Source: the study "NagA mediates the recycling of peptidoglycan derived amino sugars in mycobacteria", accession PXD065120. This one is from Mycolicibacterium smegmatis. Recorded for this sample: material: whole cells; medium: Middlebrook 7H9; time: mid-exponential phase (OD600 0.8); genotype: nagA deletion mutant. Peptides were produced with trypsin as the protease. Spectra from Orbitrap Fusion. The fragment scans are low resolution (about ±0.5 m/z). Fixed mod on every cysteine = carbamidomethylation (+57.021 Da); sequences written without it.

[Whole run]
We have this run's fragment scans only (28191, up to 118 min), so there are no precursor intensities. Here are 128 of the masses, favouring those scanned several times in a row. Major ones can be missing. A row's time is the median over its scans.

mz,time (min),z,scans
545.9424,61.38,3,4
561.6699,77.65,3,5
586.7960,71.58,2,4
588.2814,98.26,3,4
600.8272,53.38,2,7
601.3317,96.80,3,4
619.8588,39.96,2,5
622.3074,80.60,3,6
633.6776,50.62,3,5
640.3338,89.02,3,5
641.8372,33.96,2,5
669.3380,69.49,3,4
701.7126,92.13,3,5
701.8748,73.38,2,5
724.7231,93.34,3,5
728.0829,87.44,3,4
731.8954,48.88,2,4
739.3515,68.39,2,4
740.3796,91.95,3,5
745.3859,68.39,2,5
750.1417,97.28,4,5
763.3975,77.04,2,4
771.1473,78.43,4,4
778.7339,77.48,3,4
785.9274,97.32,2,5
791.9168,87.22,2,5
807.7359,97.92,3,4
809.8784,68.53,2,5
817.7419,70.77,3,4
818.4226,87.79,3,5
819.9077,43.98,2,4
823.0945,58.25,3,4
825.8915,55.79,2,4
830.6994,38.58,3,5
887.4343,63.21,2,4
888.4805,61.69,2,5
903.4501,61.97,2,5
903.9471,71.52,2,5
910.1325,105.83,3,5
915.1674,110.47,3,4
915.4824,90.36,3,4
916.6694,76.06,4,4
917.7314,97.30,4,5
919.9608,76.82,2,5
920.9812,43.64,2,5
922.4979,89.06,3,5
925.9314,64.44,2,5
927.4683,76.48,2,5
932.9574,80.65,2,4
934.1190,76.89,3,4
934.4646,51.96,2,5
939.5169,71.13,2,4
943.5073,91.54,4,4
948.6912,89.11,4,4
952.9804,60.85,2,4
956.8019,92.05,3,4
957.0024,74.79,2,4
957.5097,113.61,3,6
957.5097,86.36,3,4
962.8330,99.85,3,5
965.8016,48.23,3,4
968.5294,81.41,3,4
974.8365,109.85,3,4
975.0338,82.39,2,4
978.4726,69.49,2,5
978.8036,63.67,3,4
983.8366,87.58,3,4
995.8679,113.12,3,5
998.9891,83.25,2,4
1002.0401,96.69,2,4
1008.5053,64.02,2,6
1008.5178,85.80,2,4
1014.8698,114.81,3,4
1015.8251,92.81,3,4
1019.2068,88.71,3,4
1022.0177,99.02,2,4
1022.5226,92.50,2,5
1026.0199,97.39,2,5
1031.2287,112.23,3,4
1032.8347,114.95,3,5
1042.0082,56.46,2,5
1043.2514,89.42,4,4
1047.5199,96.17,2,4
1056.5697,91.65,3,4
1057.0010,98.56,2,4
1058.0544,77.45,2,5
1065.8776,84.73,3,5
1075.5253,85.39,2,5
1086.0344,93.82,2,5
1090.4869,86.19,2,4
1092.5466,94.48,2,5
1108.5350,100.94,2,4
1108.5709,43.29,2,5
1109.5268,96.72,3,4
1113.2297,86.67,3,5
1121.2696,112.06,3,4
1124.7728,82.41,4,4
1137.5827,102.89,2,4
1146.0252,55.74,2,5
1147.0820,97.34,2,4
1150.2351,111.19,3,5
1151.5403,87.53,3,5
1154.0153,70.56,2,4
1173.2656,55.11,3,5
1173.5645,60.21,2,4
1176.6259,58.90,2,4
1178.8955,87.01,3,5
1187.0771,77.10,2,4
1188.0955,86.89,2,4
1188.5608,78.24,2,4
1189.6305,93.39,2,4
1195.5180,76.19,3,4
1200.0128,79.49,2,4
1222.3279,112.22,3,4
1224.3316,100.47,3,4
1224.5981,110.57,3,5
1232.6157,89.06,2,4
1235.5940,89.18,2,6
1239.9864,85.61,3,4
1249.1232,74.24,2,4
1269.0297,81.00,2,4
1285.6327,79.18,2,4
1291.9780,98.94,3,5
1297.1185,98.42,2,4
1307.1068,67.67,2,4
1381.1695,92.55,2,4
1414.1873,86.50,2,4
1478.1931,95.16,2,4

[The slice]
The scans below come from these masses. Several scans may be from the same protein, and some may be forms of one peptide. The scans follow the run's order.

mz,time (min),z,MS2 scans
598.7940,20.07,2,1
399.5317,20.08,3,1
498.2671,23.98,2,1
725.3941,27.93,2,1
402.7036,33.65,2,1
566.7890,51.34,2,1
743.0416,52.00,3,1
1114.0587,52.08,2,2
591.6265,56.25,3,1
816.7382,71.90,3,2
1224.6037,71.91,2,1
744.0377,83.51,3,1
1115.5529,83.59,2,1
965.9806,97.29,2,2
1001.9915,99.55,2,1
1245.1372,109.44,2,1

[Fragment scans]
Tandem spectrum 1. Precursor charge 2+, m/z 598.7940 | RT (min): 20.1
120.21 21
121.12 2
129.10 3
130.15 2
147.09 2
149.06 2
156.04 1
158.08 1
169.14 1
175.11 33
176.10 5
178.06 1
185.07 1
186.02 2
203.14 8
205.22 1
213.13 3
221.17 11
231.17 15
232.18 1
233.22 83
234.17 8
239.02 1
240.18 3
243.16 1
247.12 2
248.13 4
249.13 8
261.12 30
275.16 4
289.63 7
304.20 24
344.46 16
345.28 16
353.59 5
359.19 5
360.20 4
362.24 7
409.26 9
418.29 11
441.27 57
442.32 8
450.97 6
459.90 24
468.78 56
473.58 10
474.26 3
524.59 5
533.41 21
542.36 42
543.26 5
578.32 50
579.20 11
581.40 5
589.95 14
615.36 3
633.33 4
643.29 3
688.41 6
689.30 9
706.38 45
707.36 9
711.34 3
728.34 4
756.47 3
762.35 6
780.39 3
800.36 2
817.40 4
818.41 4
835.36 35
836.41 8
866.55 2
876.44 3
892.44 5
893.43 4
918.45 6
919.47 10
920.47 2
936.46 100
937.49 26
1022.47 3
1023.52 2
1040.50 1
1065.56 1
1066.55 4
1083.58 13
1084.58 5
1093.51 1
Peak labels: y1 at 175.11; y2 at 304.20; y3 at 441.27; y4 at 578.32; y4++ at 289.63; y5 at 706.38; y6 at 835.36; y6++ at 418.29; y7 at 936.46; y7++ at 468.78; y8 at 1083.58; y8++ at 542.36; b2 at 261.12; b3 at 362.24; b6 at 756.47; b7 at 893.43; b8 at 1022.47; y5-H2O at 688.41; y5-NH3 at 689.30; y6-H2O at 817.40; y6-H2O++ at 409.26; y7-H2O at 918.45; y7-NH3 at 919.47; y7-H2O++ at 459.90; y8-H2O at 1065.56; y8-NH3 at 1066.55; y8-H2O++ at 533.41; b2-H2O at 243.16; b7-NH3 at 876.44; a2 at 233.22; precursor-H2O++ at 589.95; F immonium at 120.21; y3 isotope at 442.32; y4 isotope at 579.20; y5 isotope at 707.36; y6 isotope at 836.41; y7-NH3 isotope at 920.47; y7 isotope at 937.49; b8 isotope at 1023.52; y8 isotope at 1084.58
Ranked matches:
#1 LFTEQHHER (prob. 99%)
Source protein: Polyprenyl synthetase (MSMEG_4240, A0R029)

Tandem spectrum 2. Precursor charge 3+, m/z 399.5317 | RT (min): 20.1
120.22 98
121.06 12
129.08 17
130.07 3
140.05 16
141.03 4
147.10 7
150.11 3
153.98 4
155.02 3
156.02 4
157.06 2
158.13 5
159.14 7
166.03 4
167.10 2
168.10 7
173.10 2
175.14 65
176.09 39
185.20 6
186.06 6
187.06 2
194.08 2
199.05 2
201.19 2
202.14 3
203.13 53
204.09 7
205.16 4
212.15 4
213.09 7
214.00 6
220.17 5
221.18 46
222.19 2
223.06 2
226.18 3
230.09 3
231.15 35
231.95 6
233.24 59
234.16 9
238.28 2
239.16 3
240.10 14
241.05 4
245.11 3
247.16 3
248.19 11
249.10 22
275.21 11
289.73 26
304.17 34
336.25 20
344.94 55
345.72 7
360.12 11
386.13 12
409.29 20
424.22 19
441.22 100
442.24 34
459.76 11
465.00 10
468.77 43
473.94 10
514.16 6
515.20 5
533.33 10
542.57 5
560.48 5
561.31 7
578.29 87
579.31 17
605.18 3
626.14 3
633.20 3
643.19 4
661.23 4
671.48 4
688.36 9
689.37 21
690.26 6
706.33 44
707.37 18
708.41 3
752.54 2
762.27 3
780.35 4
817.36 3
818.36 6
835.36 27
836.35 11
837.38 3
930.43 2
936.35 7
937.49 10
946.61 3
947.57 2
Same neutral mass as scan 1, in a different charge state and at about the same time. The peaks in common include that scan's y2, y3, y4, y4++, y5, y6, y7 and y7++.
Peak labels: y1 at 175.14; y2 at 304.17; y3 at 441.22; y3++ at 221.18; y4 at 578.29; y4++ at 289.73; y5 at 706.33; y6 at 835.36; y7 at 936.35; y7++ at 468.77; y1-NH3 at 158.13; y3-NH3 at 424.22; y5-H2O at 688.36; y6-H2O++ at 409.29; y7-H2O++ at 459.76; y8-H2O++ at 533.33; a2 at 233.24; F immonium at 120.22; y3 isotope at 442.24; y4 isotope at 579.31; y5 isotope at 707.37; y6 isotope at 836.35
Ranked matches:
#1 LFTEQHHER (prob. 99%)
Source protein: Polyprenyl synthetase (MSMEG_4240, A0R029)

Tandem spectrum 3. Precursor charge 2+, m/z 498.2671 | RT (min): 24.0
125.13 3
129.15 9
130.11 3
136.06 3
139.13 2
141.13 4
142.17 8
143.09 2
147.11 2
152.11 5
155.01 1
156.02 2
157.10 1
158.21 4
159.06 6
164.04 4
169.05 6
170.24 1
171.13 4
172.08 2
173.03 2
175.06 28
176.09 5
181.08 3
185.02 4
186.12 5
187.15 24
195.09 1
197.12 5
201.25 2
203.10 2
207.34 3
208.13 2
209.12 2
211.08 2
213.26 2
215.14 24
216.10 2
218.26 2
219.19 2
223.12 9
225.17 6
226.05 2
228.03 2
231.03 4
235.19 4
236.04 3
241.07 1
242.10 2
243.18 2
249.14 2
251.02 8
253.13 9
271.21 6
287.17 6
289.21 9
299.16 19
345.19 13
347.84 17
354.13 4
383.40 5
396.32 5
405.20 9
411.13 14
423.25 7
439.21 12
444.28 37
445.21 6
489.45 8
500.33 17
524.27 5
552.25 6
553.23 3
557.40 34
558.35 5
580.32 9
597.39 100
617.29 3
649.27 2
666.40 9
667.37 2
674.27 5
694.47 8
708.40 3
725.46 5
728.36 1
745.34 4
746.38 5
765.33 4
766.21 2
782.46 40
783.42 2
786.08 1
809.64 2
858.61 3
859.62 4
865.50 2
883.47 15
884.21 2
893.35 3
Peak labels: y1 at 175.06; y3 at 345.19; y4 at 444.28; y5 at 557.40; y6 at 694.47; y6++ at 347.84; y7++ at 405.20; b2 at 187.15; b4 at 439.21; b5 at 552.25; b2-H2O at 169.05; a2 at 159.06; a5 at 524.27; y4 isotope at 445.21; y5 isotope at 558.35
Ranked matches:
#1 ADDHIVAVR (prob. 99%)
Source protein: Pyridoxal 5'-phosphate synthase subunit PdxT (pdxT, A0QWH0)

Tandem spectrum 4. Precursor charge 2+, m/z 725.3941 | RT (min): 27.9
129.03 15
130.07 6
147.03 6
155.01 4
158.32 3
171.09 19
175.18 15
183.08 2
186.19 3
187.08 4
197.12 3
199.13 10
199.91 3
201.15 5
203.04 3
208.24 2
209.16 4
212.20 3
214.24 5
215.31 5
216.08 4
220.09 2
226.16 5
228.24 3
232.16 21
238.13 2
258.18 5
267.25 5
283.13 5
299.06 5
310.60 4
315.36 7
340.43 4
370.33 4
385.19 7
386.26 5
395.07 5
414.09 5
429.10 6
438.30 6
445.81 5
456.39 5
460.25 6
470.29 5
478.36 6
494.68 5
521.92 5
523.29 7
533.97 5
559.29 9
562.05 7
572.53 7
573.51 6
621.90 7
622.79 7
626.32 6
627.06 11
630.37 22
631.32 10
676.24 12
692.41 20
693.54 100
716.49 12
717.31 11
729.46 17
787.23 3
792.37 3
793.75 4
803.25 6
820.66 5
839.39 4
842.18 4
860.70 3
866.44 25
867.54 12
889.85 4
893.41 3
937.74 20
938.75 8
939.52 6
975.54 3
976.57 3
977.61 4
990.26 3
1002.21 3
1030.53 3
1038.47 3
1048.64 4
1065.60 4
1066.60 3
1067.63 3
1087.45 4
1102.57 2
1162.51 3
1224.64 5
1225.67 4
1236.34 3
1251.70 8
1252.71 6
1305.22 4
Peak labels: y1 at 175.18; y2 at 232.16; y4 at 460.25; y5 at 559.29; y6 at 630.37; y7 at 729.46; y8 at 866.44; y10 at 1065.60; y12 at 1251.70; y13++ at 676.24; b2 at 199.13; b4 at 385.19; y2-H2O at 214.24; b3-H2O at 238.13; a2 at 171.09; a3 at 228.24; precursor-H2O++ at 716.49; y6 isotope at 631.32; y8 isotope at 867.54; y10 isotope at 1066.60; y12 isotope at 1252.71
Ranked matches:
#1 VVGEQAHVAVVEGR (prob. 99%)
Source protein: Uncharacterized protein (MSMEI_3709, I7FN85)

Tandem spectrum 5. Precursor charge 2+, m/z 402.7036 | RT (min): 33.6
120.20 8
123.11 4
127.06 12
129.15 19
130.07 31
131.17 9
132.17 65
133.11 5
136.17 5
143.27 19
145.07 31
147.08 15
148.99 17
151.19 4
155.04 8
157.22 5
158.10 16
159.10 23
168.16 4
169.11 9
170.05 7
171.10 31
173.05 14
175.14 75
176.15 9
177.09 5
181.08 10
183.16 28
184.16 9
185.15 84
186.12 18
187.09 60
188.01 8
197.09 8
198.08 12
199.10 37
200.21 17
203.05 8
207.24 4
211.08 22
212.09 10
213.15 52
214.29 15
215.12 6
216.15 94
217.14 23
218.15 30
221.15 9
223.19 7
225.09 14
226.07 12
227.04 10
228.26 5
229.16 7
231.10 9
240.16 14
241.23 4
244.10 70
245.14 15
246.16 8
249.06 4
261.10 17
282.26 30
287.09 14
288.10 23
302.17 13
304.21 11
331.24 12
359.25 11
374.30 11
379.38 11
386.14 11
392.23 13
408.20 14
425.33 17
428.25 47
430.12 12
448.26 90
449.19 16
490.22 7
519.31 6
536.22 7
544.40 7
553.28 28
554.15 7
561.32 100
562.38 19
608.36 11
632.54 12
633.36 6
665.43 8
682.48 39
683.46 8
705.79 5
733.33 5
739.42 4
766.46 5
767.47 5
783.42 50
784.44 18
Peak labels: y1 at 175.14; y2 at 304.21; y4 at 448.26; y5 at 561.32; b2 at 244.10; y1-H2O at 157.22; y1-NH3 at 158.10; a2 at 216.15; W immonium at 159.10; y4 isotope at 449.19; y5 isotope at 562.38
Ranked matches:
#1 GWLGSER (prob. 90%)
Source protein: Polyprenyl synthetase (MSMEG_4240, A0R029)

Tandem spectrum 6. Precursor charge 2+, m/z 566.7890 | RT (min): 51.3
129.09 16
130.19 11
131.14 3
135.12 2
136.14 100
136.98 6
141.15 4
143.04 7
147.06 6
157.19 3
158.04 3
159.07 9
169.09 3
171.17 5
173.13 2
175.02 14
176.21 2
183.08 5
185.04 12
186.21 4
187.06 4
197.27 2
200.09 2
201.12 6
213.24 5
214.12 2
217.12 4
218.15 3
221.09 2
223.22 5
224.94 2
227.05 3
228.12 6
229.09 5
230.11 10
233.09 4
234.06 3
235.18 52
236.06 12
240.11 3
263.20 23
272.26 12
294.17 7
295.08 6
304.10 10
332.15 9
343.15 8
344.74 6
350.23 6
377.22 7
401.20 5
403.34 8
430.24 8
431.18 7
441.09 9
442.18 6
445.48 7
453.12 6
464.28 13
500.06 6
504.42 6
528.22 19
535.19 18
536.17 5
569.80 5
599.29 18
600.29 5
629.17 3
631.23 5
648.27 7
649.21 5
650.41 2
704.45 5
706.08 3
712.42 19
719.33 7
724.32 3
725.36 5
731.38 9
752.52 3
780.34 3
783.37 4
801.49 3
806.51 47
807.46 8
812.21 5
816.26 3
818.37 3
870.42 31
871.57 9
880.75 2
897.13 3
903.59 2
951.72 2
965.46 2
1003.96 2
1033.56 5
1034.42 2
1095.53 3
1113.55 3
Peak labels: y1 at 147.06; y2 at 294.17; y3 at 441.09; y4 at 528.22; y5 at 599.29; y6 at 712.42; y7 at 783.37; y8 at 870.42; y9 at 1033.56; b2 at 263.20; b3 at 350.23; y1-H2O at 129.09; b3-H2O at 332.15; a2 at 235.18; Y immonium at 136.14; y5 isotope at 600.29; y8 isotope at 871.57; y9 isotope at 1034.42
Ranked matches:
#1 VYSALASFM(+15.99)K (prob. 99%)
Source protein: Lipolytic enzyme, G-D-S-L (MSMEG_6317, A0R5U7)

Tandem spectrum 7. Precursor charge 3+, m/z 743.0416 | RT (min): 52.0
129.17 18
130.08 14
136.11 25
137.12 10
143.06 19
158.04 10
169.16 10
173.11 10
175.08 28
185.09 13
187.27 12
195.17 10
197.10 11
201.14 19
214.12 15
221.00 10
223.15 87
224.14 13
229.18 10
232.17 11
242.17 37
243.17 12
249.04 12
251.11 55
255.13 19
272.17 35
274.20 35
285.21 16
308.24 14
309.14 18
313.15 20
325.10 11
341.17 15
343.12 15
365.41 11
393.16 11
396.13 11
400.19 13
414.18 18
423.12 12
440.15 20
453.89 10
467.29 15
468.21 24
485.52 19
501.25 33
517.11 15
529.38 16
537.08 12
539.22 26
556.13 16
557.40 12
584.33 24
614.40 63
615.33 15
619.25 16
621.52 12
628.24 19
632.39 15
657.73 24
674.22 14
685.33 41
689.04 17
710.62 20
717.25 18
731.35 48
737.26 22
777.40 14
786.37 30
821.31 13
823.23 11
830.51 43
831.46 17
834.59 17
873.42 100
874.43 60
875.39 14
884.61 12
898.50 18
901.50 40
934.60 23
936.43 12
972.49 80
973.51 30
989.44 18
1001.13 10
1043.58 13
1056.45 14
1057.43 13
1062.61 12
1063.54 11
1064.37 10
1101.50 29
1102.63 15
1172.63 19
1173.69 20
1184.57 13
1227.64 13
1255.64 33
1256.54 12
Peak labels: y1 at 175.08; y2 at 272.17; y3 at 400.19; y4 at 501.25; y5 at 614.40; y6 at 685.33; y7 at 786.37; y8 at 873.42; y9 at 972.49; y10 at 1043.58; y19++ at 989.44; b2 at 251.11; b6 at 717.25; b10 at 1056.45; b11 at 1184.57; b12 at 1255.64; b12++ at 628.24; y1-NH3 at 158.04; y2-NH3 at 255.13; a2 at 223.15; precursor-H2O+++ at 737.26; Y immonium at 136.11; y5 isotope at 615.33; y8 isotope at 874.43; y9 isotope at 973.51; b12 isotope at 1256.54
Ranked matches:
#1 SYLDTHPGANQAVSTALTQPR (prob. 99%)
Source protein: Haemophore haem-binding domain-containing protein (MSMEG_6579, A0R6K3)

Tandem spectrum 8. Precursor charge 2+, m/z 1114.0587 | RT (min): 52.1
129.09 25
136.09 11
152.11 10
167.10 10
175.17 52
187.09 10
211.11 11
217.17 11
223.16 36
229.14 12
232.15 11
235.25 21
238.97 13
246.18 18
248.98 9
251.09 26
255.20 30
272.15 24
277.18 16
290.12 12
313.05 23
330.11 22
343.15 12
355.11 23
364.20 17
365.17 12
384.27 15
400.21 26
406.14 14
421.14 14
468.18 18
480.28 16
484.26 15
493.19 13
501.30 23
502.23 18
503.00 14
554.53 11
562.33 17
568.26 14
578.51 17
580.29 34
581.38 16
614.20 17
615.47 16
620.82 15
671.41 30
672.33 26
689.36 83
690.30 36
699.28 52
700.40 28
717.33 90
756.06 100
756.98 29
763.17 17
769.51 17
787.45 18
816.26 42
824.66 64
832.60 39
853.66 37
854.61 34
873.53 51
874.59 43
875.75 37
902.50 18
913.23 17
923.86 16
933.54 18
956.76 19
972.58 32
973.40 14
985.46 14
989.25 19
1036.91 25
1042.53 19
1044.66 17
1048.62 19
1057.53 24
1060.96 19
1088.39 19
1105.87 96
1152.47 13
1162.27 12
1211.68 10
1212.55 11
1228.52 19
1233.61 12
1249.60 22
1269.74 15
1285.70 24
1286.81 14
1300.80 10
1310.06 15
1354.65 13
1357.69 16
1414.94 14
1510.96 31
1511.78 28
The same neutral mass as scan 7, in a different charge state and at about the same time. The peaks in common include scan 7's b6, y1, y2, y3, y4, y8, y9 and y19++.
Peak labels: y1 at 175.17; y2 at 272.15; y3 at 400.21; y4 at 501.30; y8 at 873.53; y9 at 972.58; y12 at 1285.70; y15 at 1510.96; y15++ at 756.06; y16++ at 824.66; y19++ at 989.25; b2 at 251.09; b3 at 364.20; b5 at 580.29; b6 at 717.33; b13 at 1354.65; y2-NH3 at 255.20; y4-NH3 at 484.26; b5-H2O at 562.33; b6-H2O at 699.28; a2 at 223.16; a6 at 689.36; Y immonium at 136.09; b5 isotope at 581.38; b6-H2O isotope at 700.40; y9 isotope at 973.40; y12 isotope at 1286.81; y15 isotope at 1511.78
Ranked matches:
#1 SYLDTHPGANQAVSTALTQPR (prob. 99%)
Source protein: Haemophore haem-binding domain-containing protein (MSMEG_6579, A0R6K3)

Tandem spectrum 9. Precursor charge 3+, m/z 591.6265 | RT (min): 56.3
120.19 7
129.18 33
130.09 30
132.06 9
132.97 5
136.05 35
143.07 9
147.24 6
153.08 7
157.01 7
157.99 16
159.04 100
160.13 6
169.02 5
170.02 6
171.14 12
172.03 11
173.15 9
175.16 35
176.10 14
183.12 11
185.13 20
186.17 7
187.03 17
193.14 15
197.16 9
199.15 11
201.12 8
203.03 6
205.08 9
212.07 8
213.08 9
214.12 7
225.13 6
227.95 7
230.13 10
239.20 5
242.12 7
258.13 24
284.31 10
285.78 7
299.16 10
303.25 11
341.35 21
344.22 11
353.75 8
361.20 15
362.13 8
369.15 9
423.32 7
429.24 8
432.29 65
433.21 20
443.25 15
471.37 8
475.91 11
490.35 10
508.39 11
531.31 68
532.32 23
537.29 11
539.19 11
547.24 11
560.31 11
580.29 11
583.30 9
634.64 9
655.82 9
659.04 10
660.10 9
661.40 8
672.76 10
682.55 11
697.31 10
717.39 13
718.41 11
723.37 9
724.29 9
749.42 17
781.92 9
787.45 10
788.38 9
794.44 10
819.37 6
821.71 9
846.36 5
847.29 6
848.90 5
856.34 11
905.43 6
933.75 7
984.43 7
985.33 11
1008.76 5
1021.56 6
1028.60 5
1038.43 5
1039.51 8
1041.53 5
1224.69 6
Peak labels: none made
Ranked matches: unknown

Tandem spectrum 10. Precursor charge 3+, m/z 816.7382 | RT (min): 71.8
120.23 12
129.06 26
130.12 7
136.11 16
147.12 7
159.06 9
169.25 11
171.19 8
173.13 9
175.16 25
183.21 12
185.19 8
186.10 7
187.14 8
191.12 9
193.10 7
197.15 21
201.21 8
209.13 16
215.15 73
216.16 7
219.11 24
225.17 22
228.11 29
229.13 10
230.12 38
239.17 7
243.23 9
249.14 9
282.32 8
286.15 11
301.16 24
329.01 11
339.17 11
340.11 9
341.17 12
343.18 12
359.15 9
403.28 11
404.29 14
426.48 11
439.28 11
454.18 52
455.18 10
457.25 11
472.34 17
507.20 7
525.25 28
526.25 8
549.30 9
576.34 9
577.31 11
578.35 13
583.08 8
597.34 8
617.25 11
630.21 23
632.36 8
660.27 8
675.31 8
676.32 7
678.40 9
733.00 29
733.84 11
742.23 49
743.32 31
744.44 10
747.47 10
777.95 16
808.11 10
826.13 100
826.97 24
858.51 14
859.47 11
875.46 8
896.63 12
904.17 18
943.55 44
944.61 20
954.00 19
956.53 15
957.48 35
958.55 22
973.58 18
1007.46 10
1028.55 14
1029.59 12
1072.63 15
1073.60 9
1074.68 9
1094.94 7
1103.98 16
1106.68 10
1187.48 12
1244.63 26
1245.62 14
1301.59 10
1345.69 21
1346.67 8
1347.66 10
Peak labels: y1 at 175.16; y3 at 403.28; y8 at 858.51; y9 at 973.58; y10 at 1072.63; y11 at 1187.48; y12 at 1244.63; y13 at 1345.69; y14++ at 742.23; y16++ at 826.13; y17++ at 875.46; y18++ at 904.17; b2 at 243.23; b5 at 472.34; y2-H2O at 286.15; y9-NH3 at 956.53; b2-H2O at 225.17; b4-H2O at 339.17; b5-H2O at 454.18; b6-H2O at 525.25; a2 at 215.15; b5-H2O isotope at 455.18; b6-H2O isotope at 526.25; y10 isotope at 1073.60; y12 isotope at 1245.62; y13 isotope at 1346.67
Ranked matches:
#1 ELGGDAVGVPAHTGDVDDLGAVVER (prob. 99%)
Source protein: Dehydrogenase/reductase SDR family protein member 4 (MSMEG_1740, A0QT73)

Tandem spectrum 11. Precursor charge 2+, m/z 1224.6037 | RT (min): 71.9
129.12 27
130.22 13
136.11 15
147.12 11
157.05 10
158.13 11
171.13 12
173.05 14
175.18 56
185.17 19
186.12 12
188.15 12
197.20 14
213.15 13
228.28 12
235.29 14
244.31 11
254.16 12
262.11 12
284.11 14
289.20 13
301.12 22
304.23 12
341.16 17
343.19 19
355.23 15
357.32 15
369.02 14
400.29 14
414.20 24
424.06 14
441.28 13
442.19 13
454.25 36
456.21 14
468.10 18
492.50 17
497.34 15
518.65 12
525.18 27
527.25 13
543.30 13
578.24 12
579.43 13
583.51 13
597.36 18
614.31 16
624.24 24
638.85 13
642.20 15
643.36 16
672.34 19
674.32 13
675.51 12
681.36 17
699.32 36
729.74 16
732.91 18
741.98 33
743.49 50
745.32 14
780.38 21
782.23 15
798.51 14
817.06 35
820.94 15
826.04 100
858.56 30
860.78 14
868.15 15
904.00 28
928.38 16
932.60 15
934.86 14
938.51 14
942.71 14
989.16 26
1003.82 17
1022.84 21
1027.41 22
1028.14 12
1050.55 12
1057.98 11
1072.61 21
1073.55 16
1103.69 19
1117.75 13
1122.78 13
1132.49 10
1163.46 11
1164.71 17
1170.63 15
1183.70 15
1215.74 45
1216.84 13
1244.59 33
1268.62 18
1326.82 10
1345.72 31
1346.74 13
The same neutral mass as scan 10, in a different charge state and at about the same time. The peaks in common include that scan's y1, y8, y10, y12, y13, y14++, y16++ and y18++.
Peak labels: y1 at 175.18; y2 at 304.23; y7 at 743.49; y8 at 858.56; y10 at 1072.61; y12 at 1244.59; y13 at 1345.72; y14++ at 741.98; y16++ at 826.04; y18++ at 904.00; y20++ at 989.16; b4 at 357.32; b6 at 543.30; b8 at 699.32; b9 at 798.51; y1-NH3 at 158.13; y11-NH3 at 1170.63; y16-H2O++ at 817.06; b5-H2O at 454.25; b6-H2O at 525.18; b8-H2O at 681.36; b9-H2O at 780.38; b12 or y23++ at 1103.69; precursor-H2O++ at 1215.74; y10 isotope at 1073.55; y13 isotope at 1346.74
Ranked matches:
#1 ELGGDAVGVPAHTGDVDDLGAVVER (prob. 99%)
Source protein: Dehydrogenase/reductase SDR family protein member 4 (MSMEG_1740, A0QT73)

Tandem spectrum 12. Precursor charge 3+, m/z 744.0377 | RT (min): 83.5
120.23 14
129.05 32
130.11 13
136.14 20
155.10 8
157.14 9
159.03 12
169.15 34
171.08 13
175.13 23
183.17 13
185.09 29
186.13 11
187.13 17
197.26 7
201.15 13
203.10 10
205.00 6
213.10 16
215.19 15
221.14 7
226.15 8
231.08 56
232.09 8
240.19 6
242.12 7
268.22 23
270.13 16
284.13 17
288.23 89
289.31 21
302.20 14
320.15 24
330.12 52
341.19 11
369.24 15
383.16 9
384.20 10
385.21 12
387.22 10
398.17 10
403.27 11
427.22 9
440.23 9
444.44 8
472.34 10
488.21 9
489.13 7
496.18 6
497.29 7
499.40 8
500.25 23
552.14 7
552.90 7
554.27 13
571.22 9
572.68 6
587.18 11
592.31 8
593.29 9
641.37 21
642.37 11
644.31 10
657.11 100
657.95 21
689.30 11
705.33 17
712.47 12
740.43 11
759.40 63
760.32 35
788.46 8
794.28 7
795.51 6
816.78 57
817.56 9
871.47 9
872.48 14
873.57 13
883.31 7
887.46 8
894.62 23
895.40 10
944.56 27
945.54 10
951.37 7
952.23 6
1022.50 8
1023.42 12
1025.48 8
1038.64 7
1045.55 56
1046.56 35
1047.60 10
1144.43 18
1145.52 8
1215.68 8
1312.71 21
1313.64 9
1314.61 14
Peak labels: y1 at 175.13; y2 at 288.23; y3 at 403.27; y7 at 759.40; y8 at 887.46; y8++ at 444.44; y9 at 944.56; y10 at 1045.55; y11++ at 572.68; y12 at 1215.68; y13 at 1312.71; y13++ at 657.11; y16++ at 816.78; y18++ at 894.62; b2 at 231.08; b3 at 330.12; b5 at 500.25; b12++ at 593.29; y1-H2O at 157.14; y3-H2O at 385.21; b2-H2O at 213.10; a2 at 203.10; a3 at 302.20; y6-H2O or b13++ at 644.31; F immonium at 120.23; y7 isotope at 760.32; y9 isotope at 945.54; y10 isotope at 1046.56; y13 isotope at 1313.64
Ranked matches:
#1 DDVLGVFGDPAVTGKPSGDDLR (prob. 99%)
Source protein: Polyprenyl synthetase (MSMEG_4240, A0R029)

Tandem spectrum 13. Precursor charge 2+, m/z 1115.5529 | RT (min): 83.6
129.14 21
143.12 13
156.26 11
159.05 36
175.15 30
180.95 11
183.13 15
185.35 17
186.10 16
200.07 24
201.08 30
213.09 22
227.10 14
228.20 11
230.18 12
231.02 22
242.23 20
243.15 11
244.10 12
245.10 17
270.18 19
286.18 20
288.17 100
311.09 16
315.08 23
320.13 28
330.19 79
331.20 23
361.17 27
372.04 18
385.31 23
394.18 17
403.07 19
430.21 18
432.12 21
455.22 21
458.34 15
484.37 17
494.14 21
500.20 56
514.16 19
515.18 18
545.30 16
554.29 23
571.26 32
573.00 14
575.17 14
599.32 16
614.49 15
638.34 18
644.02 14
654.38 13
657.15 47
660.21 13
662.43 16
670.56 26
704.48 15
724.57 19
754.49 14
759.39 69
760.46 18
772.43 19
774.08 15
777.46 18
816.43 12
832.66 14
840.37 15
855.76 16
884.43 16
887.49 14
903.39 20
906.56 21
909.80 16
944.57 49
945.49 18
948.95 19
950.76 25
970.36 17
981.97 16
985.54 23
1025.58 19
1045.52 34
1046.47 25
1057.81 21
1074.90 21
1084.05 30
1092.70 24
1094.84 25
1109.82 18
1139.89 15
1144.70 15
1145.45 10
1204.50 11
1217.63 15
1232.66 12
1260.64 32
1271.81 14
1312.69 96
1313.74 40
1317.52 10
Same neutral mass as scan 12, at another charge and at about the same time. The peaks in common include scan 12's y7, y8, y9, y10, y11++, y13, y13++ and y16++.
Peak labels: y1 at 175.15; y2 at 288.17; y5 at 575.17; y6 at 662.43; y7 at 759.39; y8 at 887.49; y9 at 944.57; y10 at 1045.52; y11 at 1144.70; y11++ at 573.00; y13 at 1312.69; y13++ at 657.15; y16++ at 816.43; b2 at 231.02; b3 at 330.19; b5 at 500.20; b6 at 599.32; y2-H2O at 270.18; b2-H2O at 213.09; a6 at 571.26; y7 isotope at 760.46; y9 isotope at 945.49; y10 isotope at 1046.47; y13 isotope at 1313.74
Ranked matches:
#1 DDVLGVFGDPAVTGKPSGDDLR (prob. 99%)
Source protein: Polyprenyl synthetase (MSMEG_4240, A0R029)

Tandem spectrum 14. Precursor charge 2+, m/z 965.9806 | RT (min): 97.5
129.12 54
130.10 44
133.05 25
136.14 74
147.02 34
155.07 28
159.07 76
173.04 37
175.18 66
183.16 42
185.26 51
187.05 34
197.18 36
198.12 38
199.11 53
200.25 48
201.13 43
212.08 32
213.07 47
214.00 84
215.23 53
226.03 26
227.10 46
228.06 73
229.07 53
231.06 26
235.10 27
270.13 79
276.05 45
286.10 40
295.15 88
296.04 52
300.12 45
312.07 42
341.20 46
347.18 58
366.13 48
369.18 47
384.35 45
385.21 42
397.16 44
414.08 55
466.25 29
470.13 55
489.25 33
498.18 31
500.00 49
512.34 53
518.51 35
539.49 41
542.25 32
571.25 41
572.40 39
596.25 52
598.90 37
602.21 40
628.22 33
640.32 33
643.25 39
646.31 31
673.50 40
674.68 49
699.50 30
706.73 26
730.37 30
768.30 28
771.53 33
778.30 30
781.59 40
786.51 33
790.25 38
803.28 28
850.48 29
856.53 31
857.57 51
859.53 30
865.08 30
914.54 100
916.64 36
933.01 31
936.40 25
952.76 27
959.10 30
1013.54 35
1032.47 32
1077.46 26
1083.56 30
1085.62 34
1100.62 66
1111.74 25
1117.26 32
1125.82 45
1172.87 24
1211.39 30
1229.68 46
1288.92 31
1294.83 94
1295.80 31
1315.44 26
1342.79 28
Peak labels: y1 at 175.18; y5 at 602.21; y6 at 673.50; y7 at 786.51; y8 at 857.57; y9 at 914.54; y10 at 1013.54; y11 at 1100.62; y12 at 1229.68; y13 at 1342.79; b5-H2O at 571.25; a7 at 803.28
Ranked matches:
#1 ELCDAIESVGALAAVEQR (prob. 99%)
Source protein: Polyprenyl synthetase (MSMEG_4240, A0R029)

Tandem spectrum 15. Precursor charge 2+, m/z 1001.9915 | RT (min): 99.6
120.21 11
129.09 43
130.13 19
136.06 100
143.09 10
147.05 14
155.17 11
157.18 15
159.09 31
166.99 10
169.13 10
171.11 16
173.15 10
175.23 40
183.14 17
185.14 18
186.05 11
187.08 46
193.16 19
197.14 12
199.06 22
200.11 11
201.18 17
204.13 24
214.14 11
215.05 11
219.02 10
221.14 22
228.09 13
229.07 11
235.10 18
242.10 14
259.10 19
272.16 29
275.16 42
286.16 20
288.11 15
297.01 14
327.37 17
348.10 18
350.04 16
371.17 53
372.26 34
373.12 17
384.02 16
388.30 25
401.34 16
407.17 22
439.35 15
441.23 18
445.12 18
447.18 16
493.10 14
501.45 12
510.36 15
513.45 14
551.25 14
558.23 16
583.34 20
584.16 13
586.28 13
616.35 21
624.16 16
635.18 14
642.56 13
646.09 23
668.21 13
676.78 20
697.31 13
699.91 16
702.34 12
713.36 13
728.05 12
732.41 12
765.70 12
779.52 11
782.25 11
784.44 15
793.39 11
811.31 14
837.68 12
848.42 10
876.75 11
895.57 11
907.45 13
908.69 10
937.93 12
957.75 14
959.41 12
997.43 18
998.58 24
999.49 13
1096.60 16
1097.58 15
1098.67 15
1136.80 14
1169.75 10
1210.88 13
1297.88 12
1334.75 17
Peak labels: y1 at 147.05; y2 at 204.13; y3 at 275.16; y4 at 388.30; y5 at 551.25; y7 at 779.52; y8 at 907.45; y12 at 1334.75; b2 at 221.14; b3 at 384.02; b4 at 441.23; b10 at 1096.60; y1-H2O at 129.09; y2-NH3 at 187.08; y4-NH3 at 371.17; a2 at 193.16
Ranked matches:
#1 YGYGEVADQIQDLYLAGK (prob. 99%)
Source protein: Oxidoreductase (MSMEG_1566, A0QSQ7)

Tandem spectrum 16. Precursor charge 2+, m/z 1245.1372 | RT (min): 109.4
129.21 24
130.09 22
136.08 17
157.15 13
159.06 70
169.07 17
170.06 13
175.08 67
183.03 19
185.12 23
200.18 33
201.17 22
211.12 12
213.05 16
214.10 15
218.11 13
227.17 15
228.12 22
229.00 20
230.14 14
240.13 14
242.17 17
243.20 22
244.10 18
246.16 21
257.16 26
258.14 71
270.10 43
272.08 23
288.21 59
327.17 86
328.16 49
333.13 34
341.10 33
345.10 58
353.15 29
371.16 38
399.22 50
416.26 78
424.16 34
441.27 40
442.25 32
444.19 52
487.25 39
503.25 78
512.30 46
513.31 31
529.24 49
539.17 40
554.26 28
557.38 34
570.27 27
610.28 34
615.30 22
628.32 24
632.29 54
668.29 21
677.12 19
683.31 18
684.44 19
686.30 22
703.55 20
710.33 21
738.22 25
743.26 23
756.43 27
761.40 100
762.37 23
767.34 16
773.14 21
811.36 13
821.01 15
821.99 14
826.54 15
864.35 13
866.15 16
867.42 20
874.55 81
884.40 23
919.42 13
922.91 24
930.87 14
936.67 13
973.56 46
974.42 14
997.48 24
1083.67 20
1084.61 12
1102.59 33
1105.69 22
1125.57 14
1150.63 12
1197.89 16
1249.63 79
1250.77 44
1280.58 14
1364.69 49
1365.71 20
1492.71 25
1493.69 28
Peak labels: y1 at 175.08; y2 at 246.16; y3 at 333.13; y5 at 503.25; y6 at 632.29; y7 at 761.40; y8 at 874.55; y9 at 973.56; y10 at 1102.59; y11 at 1249.63; y12 at 1364.69; y14 at 1492.71; b2 at 288.21; b3 at 345.10; b4 at 444.19; b5 at 557.38; b6 at 628.32; b7 at 756.43; b8 at 884.40; b9 at 997.48; b11 at 1125.57; y1-H2O at 157.15; y2-H2O at 228.12; y6-NH3 at 615.30; b2-H2O at 270.10; b3-H2O at 327.17; b6-H2O at 610.28; b8-NH3 at 867.42; a4 at 416.26; y7 isotope at 762.37; y9 isotope at 974.42; y11 isotope at 1250.77; y12 isotope at 1365.71; y14 isotope at 1493.69
Ranked matches:
#1 WTGVLAQQLGADFEVIEEGLSAR (prob. 99%)
Source protein: Lipolytic enzyme, G-D-S-L (MSMEG_6317, A0R5U7)

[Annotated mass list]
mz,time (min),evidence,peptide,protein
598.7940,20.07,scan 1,LFTEQHHER,Polyprenyl synthetase (A0R029)
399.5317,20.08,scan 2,LFTEQHHER,Polyprenyl synthetase (A0R029)
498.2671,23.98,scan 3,ADDHIVAVR,pdxT
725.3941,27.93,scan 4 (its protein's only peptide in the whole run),VVGEQAHVAVVEGR,Uncharacterized protein (I7FN85) (rests on one peptide)
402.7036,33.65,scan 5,GWLGSER,Polyprenyl synthetase (A0R029)
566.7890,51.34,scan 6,VYSALASFM(+15.99)K,"Lipolytic enzyme, G-D-S-L (A0R5U7)"
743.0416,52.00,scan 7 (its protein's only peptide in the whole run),SYLDTHPGANQAVSTALTQPR,Haemophore haem-binding domain-containing protein (A0R6K3) (rests on one peptide)
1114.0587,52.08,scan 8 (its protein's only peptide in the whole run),SYLDTHPGANQAVSTALTQPR,Haemophore haem-binding domain-containing protein (A0R6K3) (rests on one peptide)
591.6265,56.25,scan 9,unknown,-
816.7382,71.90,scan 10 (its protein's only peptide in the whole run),ELGGDAVGVPAHTGDVDDLGAVVER,Dehydrogenase/reductase SDR family protein member 4 (A0QT73) (rests on one peptide)
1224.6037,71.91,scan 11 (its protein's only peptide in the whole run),ELGGDAVGVPAHTGDVDDLGAVVER,Dehydrogenase/reductase SDR family protein member 4 (A0QT73) (rests on one peptide)
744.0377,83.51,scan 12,DDVLGVFGDPAVTGKPSGDDLR,Polyprenyl synthetase (A0R029)
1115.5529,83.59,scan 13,DDVLGVFGDPAVTGKPSGDDLR,Polyprenyl synthetase (A0R029)
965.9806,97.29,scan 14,ELCDAIESVGALAAVEQR,Polyprenyl synthetase (A0R029)
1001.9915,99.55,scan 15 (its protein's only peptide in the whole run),YGYGEVADQIQDLYLAGK,Oxidoreductase (A0QSQ7) (rests on one peptide)
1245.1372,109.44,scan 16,WTGVLAQQLGADFEVIEEGLSAR,"Lipolytic enzyme, G-D-S-L (A0R5U7)"

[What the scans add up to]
- Scans 1, 2, 5, 12, 13 and 14: 4 peptides of Polyprenyl synthetase (MSMEG_4240, A0R029). These scans cover residues 115-130, 246-267 and 308-325 of its 362 residues.
- Scans 6 and 16: 2 peptides of Lipolytic enzyme, G-D-S-L (MSMEG_6317, A0R5U7). These scans cover residues 34-56 and 167-176 of its 216 residues.